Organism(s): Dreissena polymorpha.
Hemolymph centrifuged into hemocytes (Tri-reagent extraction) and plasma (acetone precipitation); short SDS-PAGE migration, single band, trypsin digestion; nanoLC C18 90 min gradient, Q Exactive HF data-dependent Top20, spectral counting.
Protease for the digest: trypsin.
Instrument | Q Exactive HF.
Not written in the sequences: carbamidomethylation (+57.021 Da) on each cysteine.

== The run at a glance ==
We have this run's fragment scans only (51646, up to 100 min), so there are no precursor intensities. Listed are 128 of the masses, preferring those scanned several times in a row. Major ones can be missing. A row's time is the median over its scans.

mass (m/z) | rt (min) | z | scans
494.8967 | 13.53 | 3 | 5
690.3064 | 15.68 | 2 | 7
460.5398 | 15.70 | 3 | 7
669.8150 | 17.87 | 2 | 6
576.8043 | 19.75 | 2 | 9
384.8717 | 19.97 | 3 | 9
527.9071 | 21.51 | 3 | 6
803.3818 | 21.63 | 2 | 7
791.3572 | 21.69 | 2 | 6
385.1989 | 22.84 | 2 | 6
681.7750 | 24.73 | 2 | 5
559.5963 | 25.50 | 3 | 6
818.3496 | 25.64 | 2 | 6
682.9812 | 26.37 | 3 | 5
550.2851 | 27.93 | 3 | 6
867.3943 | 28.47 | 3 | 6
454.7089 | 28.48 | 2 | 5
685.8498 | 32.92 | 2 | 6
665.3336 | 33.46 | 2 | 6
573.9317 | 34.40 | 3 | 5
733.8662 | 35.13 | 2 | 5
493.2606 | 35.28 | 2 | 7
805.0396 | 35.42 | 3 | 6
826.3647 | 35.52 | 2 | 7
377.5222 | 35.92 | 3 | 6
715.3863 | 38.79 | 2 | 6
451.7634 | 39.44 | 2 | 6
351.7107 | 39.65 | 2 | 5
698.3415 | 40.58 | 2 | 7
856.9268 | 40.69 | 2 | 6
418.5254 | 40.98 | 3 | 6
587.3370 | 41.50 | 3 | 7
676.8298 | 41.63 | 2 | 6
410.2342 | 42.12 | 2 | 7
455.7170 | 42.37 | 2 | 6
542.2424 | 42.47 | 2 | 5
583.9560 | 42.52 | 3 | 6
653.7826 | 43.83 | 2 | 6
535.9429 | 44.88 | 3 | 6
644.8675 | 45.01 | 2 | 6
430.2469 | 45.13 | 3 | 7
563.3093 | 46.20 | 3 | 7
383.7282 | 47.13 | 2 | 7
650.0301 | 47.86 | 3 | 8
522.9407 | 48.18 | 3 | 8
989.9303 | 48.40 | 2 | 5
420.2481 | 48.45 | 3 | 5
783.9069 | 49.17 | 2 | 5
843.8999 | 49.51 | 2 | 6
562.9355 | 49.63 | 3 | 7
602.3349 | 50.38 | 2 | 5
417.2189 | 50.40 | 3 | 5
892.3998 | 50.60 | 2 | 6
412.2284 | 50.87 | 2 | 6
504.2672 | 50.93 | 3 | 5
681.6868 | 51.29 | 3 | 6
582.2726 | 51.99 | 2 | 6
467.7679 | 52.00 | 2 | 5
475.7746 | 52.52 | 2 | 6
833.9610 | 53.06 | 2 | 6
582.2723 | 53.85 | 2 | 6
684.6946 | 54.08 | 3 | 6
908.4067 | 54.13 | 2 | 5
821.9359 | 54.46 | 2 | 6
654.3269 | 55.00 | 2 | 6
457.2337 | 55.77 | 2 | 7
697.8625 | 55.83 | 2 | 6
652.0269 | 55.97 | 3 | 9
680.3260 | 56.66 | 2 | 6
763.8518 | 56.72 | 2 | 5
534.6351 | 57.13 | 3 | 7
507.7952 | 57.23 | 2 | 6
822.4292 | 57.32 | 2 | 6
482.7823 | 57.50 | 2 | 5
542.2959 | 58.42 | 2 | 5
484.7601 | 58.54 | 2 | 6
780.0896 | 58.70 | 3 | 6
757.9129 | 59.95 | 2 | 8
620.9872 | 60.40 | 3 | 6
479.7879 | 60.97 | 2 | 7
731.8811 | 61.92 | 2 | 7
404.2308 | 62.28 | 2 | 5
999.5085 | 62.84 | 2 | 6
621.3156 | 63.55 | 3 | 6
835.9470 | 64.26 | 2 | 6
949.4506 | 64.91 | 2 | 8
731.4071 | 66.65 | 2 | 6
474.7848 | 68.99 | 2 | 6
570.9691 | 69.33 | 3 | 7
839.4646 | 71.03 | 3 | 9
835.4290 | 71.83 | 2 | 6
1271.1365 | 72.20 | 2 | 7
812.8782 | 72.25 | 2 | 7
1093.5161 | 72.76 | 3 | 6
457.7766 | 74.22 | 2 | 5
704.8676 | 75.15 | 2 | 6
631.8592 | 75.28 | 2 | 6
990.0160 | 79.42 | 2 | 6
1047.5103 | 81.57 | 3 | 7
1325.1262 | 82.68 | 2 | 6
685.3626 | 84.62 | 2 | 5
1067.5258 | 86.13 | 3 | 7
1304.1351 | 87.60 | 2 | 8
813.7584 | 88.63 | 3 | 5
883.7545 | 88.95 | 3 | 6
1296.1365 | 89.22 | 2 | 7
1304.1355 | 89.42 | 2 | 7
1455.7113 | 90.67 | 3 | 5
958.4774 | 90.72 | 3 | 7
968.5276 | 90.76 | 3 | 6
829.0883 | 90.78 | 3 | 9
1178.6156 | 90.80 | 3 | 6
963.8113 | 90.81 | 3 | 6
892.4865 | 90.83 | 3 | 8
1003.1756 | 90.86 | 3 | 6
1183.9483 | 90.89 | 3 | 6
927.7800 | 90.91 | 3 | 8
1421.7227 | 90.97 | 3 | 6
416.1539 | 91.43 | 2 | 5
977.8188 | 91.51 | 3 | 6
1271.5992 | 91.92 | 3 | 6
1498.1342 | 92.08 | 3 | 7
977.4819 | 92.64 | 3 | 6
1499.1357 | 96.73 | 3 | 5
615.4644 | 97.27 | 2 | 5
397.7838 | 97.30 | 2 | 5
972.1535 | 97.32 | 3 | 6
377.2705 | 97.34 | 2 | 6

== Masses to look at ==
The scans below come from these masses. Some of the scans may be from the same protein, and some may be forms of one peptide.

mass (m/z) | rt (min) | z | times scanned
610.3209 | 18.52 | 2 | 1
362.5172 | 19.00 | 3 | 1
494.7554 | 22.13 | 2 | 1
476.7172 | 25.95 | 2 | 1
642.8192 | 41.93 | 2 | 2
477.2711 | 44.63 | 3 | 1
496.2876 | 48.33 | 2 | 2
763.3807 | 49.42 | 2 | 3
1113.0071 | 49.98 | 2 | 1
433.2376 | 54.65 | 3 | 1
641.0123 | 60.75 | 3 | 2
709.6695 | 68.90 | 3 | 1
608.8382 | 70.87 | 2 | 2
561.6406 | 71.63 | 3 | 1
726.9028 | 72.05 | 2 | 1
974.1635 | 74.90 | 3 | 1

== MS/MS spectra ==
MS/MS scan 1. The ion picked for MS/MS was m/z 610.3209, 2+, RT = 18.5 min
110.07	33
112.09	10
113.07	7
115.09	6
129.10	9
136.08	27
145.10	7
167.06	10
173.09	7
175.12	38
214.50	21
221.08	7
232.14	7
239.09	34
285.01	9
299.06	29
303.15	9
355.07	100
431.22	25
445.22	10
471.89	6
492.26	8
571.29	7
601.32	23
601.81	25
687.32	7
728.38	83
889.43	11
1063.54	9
Peak annotations:
175.12: y1 +R
232.14: y2 +G
728.38: y6
173.09: b2 +AT
492.26: b4 +YR
889.43: b7 +PYH
445.22: b7²⁺
145.10: a2
601.32: precursor-H2O²⁺
601.81: precursor-NH3²⁺
110.07: H immonium
112.09: R-NH3 immonium
136.08: Y immonium
Matches:
1. ATYRPYHVGR - firm

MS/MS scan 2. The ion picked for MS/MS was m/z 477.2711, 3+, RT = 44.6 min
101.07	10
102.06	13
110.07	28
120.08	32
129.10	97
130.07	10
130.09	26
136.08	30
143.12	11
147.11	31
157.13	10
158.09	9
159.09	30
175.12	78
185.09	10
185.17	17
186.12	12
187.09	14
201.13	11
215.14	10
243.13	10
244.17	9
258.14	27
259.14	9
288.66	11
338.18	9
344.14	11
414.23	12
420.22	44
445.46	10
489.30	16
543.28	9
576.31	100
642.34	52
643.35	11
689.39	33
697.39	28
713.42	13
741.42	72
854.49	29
Peak annotations:
175.12: y1 +R
420.22: y4 +GST
576.31: y6 +VG
288.66: y6²⁺
689.39: y7 +L
186.12: b2 +GK
414.23: b4 +IN(deam)
642.34: b6 +DI
741.42: b7 +V
854.49: b8 +L
158.09: y1-NH3
259.14: y2-NH3
713.42: a7
344.14: internal-IN(deam)D
Matches:
1. GKIN(deam)DIVLVGGSTR - good

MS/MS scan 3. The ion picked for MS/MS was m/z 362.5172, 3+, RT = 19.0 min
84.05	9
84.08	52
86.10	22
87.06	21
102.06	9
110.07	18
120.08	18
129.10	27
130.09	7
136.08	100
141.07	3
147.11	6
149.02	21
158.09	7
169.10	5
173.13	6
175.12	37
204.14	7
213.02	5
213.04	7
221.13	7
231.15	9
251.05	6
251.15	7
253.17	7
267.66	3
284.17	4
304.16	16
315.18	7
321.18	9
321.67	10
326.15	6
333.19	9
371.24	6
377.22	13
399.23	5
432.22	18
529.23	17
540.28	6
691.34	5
Peak annotations:
175.12: y1 +R
304.16: y2 +E
432.22: y4 +AG
377.22: b3 +KTF
540.28: b4 +Y
158.09: y1-NH3
529.23: y5-NH3
84.05: E-H2O immonium
84.08: K-NH3 immonium
87.06: N immonium
102.06: E immonium
120.08: F immonium
136.08: Y immonium
Matches:
1. KTFYNAGER - firm

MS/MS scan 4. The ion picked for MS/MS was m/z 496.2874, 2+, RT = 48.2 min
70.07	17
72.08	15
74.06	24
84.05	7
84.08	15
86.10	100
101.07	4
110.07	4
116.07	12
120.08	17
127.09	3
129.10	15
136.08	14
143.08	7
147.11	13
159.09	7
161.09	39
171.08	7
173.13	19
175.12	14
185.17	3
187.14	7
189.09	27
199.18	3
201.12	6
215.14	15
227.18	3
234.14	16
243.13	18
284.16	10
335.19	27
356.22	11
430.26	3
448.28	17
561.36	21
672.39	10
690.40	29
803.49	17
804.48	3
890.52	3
Peak annotations:
147.11: y1 +K
234.14: y2 +S
335.19: y3 +T
448.28: y4 +L
561.36: y5 +I
690.40: y6 +E
803.49: y7 +I
890.52: y8 +S
189.09: b2 +TS
129.10: y1-H2O
430.26: y4-H2O
672.39: y6-H2O
171.08: b2-H2O
284.16: b3-H2O
74.06: a1
161.09: a2
173.13: internal-SI-CO
187.14: internal-LT-CO
199.18: internal-IL-CO
201.12: internal-SI
215.14: internal-LT
227.18: internal-IL
243.13: internal-IE
356.22: internal-IEI
84.05: E-H2O immonium
84.08: K-NH3 immonium
86.10: L/I immonium
Matches:
1. TSIEILTSK - firm

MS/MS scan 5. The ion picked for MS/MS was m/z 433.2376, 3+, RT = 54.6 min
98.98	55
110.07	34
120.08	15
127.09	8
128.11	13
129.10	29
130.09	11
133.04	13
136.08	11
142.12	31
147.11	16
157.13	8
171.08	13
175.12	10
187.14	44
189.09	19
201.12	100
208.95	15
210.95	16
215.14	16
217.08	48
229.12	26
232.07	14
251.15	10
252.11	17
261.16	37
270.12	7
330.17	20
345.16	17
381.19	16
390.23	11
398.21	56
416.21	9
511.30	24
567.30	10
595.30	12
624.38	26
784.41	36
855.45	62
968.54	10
Peak annotations:
147.11: y1 +K
261.16: y2 +N
398.21: y3 +H
511.30: y4 +L
624.38: y5 +L
784.41: y6 +C
855.45: y7 +A
968.54: y8 +I
215.14: b2 +IT
330.17: b3 +D
129.10: y1-H2O
130.09: y1-NH3
381.19: y3-NH3
187.14: a2
189.09: internal-TD-CO
201.12: internal-DI-CO
217.08: internal-TD
229.12: internal-DI
232.07: internal-AC
251.15: internal-LH
252.11: internal-HN
345.16: internal-IAC
110.07: H immonium
133.04: C(cam) immonium
Matches:
1. ITDIACLLHNK - firm

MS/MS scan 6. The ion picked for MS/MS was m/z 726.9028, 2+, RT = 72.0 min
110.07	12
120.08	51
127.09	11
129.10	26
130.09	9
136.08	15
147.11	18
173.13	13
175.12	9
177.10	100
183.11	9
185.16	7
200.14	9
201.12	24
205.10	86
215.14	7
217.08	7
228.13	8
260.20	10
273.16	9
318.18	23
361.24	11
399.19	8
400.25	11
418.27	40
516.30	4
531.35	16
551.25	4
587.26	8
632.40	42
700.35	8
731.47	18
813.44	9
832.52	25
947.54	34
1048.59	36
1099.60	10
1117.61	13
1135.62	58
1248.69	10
Peak annotations:
147.11: y1 +K
260.20: y2 +L
361.24: y3 +T
418.27: y4 +G
531.35: y5 +I
632.40: y6 +T
731.47: y7 +V
832.52: y8 +T
947.54: y9 +D
1048.59: y10 +T
1135.62: y11 +S
1248.69: y12 +L
205.10: b2 +GF
318.18: b3 +L
129.10: y1-H2O
130.09: y1-NH3
400.25: y4-H2O
1117.61: y11-H2O
177.10: a2
173.13: internal-LS-CO
183.11: internal-LS-H2O
201.12: internal-LS
215.14: internal-TI
217.08: internal-TD
120.08: F immonium
Matches:
1. GFLSTDTVTIGTLK - firm

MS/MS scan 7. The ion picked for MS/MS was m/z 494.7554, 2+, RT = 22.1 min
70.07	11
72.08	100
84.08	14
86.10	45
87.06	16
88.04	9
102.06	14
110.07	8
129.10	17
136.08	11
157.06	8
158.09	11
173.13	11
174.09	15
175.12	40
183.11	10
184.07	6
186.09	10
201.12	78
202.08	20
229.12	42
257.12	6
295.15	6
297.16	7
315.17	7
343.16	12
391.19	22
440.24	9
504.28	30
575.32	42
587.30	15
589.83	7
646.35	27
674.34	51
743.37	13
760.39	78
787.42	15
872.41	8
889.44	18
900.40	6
Peak annotations:
175.12: y1 +R
391.19: y3 +SE
504.28: y4 +L
575.32: y5 +A
646.35: y6 +A
760.39: y7 +N
889.44: y8 +E
229.12: b2 +VE
343.16: b3 +N
158.09: y1-NH3
743.37: y7-NH3
872.41: y8-NH3
201.12: a2
315.17: a3
186.09: internal-NA
257.12: internal-NAA
72.08: V immonium
86.10: L/I immonium
87.06: N immonium
102.06: E immonium
Matches:
1. VENAALSER - firm

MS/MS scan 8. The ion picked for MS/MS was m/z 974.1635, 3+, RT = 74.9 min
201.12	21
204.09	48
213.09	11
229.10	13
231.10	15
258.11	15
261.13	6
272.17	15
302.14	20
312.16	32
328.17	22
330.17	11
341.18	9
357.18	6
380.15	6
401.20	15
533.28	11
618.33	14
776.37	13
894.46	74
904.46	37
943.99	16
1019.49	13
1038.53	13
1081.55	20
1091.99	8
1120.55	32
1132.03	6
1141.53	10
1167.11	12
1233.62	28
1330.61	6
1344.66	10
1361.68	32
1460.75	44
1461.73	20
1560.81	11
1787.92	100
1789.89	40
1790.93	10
Peak annotations:
272.17: y2 +PR
533.28: y4 +FN
776.37: y6 +NE
904.46: y7 +K
1019.49: y8 +D
1120.55: y9 +T
1233.62: y10 +L
1787.92: y15
894.46: y15²⁺
943.99: y16²⁺ +V
1081.55: y19²⁺ +SST
201.12: b2 +VT
330.17: b3 +E
401.20: b4 +A
1361.68: b14
1460.75: b15 +V
1344.66: y11-NH3
312.16: b3-H2O
213.09: internal-TE-H2O
229.10: internal-PM
231.10: internal-TE
302.14: internal-TEA
328.17: internal-VPM
Matches:
1. VTEASTGLSSTVPMVVQLTDKNEFNPR - firm

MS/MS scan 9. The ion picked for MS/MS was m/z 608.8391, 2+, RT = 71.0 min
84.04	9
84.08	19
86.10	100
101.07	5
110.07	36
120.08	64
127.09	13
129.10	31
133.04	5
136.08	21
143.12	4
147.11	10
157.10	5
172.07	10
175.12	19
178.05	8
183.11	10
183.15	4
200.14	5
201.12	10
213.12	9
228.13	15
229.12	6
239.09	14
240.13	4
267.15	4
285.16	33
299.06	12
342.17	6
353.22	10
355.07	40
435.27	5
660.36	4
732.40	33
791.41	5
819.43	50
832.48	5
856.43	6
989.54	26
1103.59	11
Peak annotations:
175.12: y1 +R
435.27: y3 +FL
732.40: y6 +PAE
819.43: y7 +S
989.54: y9 +GI
1103.59: y10 +N
228.13: b2 +IN
285.16: b3 +G
267.15: b3-H2O
200.14: a2
172.07: internal-NG
183.11: internal-IS-H2O
201.12: internal-IS
84.04: E-H2O immonium
86.10: L/I immonium
120.08: F immonium
Matches:
1. INGISPAEFLR - firm

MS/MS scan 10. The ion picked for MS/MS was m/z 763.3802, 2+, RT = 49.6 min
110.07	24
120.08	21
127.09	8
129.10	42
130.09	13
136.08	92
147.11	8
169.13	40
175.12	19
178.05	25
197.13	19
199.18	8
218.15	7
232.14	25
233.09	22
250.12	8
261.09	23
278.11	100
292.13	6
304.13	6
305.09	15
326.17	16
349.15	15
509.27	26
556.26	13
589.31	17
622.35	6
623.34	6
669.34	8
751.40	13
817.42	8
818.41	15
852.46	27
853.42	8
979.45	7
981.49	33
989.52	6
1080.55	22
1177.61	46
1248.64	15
Peak annotations:
147.11: y1 +K
218.15: y2 +A
509.27: y4 +YQ
622.35: y5 +I
751.40: y6 +E
981.49: y8 +ET
1080.55: y9 +V
1177.61: y10 +P
589.31: y10²⁺
1248.64: y11 +A
278.11: b2 +YN
349.15: b3 +A
129.10: y1-H2O
130.09: y1-NH3
261.09: b2-NH3
250.12: a2
169.13: internal-PV-CO
197.13: internal-PV
292.13: internal-YQ
326.17: internal-PVE
556.26: internal-PVETE
669.34: internal-PVETEI
136.08: Y immonium
Matches:
1. YNAPVETEIYQAK - firm

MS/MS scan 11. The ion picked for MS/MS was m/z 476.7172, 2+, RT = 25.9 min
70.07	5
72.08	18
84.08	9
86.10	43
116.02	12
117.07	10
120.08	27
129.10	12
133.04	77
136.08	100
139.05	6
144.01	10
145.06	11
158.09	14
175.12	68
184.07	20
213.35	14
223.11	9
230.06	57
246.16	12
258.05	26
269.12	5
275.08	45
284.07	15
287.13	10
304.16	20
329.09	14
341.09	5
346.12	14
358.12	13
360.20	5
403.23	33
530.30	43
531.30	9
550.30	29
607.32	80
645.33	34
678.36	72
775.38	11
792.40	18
Peak annotations:
175.12: y1 +R
304.16: y2 +E
403.23: y3 +V
550.30: y4 +F
607.32: y5 +G
678.36: y6 +A
792.40: y7 +N
275.08: b2 +CN
346.12: b3 +A
158.09: y1-NH3
287.13: y2-NH3
775.38: y7-NH3
258.05: b2-NH3
329.09: b3-NH3
133.04: a1
72.08: V immonium
120.08: F immonium
Matches:
1. CNAGFVER - firm

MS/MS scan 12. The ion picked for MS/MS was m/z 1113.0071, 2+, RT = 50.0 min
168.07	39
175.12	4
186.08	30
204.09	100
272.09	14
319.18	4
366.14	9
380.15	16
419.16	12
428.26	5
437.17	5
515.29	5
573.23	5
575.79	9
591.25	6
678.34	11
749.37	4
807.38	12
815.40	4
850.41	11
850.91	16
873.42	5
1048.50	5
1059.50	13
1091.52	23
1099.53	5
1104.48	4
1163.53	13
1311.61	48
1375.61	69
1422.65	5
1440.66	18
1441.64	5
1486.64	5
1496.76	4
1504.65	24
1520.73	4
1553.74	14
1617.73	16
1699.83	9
Peak annotations: no assignments
Matches: unidentified

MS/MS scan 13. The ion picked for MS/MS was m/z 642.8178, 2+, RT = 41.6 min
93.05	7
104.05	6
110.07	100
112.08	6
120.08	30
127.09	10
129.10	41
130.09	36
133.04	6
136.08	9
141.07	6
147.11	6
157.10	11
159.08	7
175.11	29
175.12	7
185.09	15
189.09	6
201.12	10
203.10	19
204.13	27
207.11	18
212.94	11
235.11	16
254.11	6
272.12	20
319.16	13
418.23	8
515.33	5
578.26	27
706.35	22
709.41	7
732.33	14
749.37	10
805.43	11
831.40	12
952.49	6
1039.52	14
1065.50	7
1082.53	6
Peak annotations: no assignments
Matches: no confident match

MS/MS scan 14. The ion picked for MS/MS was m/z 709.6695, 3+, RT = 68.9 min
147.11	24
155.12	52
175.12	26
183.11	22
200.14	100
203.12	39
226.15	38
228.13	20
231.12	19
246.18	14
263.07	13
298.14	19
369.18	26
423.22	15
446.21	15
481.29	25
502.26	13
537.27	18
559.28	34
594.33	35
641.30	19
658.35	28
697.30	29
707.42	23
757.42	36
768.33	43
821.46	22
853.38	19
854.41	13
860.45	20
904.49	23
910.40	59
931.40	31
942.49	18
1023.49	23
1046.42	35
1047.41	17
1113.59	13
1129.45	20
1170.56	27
Peak annotations:
175.12: y1 +R
641.30: y5
853.38: y7 +PD
910.40: y8 +G
1023.49: y9 +L
1170.56: y10 +F
231.12: b2 +VM
203.12: a2
228.13: internal-GGL
Matches:
1. VMAGGLEGEIFLGPDAEEHR - good

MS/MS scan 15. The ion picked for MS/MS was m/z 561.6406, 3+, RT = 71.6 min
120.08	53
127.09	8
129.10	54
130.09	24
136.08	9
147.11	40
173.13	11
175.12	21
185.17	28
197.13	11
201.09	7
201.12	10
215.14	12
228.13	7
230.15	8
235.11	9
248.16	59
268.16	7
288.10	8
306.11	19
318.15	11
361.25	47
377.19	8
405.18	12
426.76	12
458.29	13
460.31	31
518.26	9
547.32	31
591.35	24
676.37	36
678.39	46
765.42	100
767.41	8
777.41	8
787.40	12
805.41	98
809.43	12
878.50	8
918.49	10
Peak annotations:
147.11: y1 +K
248.16: y2 +T
361.25: y3 +L
460.31: y4 +V
591.35: y5 +M
678.39: y6 +S
765.42: y7 +S
878.50: y8 +I
547.32: b5
676.37: b6 +E
805.41: b7 +E
918.49: b8 +I
129.10: y1-H2O
130.09: y1-NH3
230.15: y2-H2O
787.40: b7-H2O
173.13: internal-IS-CO
197.13: internal-LT-H2O
201.09: internal-AE
201.12: internal-IS
215.14: internal-LT
235.11: internal-FS
288.10: internal-SSM-H2O
306.11: internal-SSM
318.15: internal-SMV
405.18: internal-SSMV
120.08: F immonium
Matches:
1. KLFSAEEISSMVLTK - firm

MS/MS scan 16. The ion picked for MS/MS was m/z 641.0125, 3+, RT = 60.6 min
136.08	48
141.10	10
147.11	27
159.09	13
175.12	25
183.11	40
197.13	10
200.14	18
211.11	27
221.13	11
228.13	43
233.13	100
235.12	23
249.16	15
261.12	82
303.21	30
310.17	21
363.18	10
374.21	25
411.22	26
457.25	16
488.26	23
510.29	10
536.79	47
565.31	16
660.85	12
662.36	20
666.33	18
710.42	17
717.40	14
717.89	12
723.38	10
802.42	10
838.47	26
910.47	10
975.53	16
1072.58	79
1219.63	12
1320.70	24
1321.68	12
Peak annotations:
147.11: y1 +K
310.17: y2 +Y
411.22: y3 +T
510.29: y4 +V
710.42: y6 +TV
838.47: y7 +Q
975.53: y8 +H
488.26: y8²⁺
1072.58: y9 +P
536.79: y9²⁺
1219.63: y10 +F
1320.70: y11 +T
660.85: y11²⁺
717.40: y12²⁺ +I
565.31: y14³⁺ +PY
228.13: b2 +IN
211.11: b2-NH3
200.14: a2
233.13: internal-PY-CO
235.12: internal-PH
261.12: internal-PY
363.18: internal-PHQ
374.21: internal-PYI
662.36: internal-PHQTVV
136.08: Y immonium
Matches:
1. INPYITFPHQTVVTYK - firm

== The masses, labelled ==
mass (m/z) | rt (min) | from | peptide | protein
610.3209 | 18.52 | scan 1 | ATYRPYHVGR | Sushi domain-containing protein (A0A9D4FFV8)
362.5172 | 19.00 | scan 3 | KTFYNAGER | Sushi domain-containing protein (A0A9D4FFV8)
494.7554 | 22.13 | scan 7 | VENAALSER | Sushi domain-containing protein (A0A9D4FFV8)
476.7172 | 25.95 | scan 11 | CNAGFVER | Sushi domain-containing protein (A0A9D4FFV8)
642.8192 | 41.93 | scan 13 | unknown | -
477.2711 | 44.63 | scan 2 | GKIN(deam)DIVLVGGSTR | Heat shock protein 70 (A0A9D4K8H8)
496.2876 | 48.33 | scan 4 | TSIEILTSK | Cadherin (A0A9D4MXI7)
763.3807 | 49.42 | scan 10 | YNAPVETEIYQAK | Cadherin (A0A9D4MXI7)
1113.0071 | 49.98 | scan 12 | unknown | -
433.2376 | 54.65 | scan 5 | ITDIACLLHNK | Peptidase A1 domain-containing protein (A0A9D4S1U7)
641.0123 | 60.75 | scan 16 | INPYITFPHQTVVTYK | Sushi domain-containing protein (A0A9D4FFV8)
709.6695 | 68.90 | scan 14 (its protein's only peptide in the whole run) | VMAGGLEGEIFLGPDAEEHR | Uncharacterized protein (A0A9D4EWX0) (rests on one peptide)
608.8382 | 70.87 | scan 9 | INGISPAEFLR | Cadherin (A0A9D4MXI7)
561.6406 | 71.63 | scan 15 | KLFSAEEISSMVLTK | Heat shock protein 70 (A0A9D4K8H8)
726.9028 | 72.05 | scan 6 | GFLSTDTVTIGTLK | Peptidase A1 domain-containing protein (A0A9D4S1U7)
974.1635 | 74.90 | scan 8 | VTEASTGLSSTVPMVVQLTDKNEFNPR | Cadherin (A0A9D4MXI7)

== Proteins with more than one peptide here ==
- Scans 1, 3, 7, 11 and 16: 5 peptides of Sushi domain-containing protein (DPMN_150157, A0A9D4FFV8). These scans cover residues 31-49, 110-125, 265-273 and 290-297 of its 500 residues.
- Scans 2 and 15: 2 peptides of Heat shock protein 70 (DPMN_108424, A0A9D4K8H8). These scans cover residues 109-123 and 327-340 of its 631 residues.
- Scans 4, 8, 9 and 10: 4 peptides of Cadherin (DPMN_007529, A0A9D4MXI7). These scans cover residues 489-515, 637-649, 1958-1968 and 2182-2190 of its 2663 residues.
- Scans 5 and 6: 2 peptides of Peptidase A1 domain-containing protein (DPMN_011432, A0A9D4S1U7). These scans cover residues 103-113 and 140-153 of its 418 residues.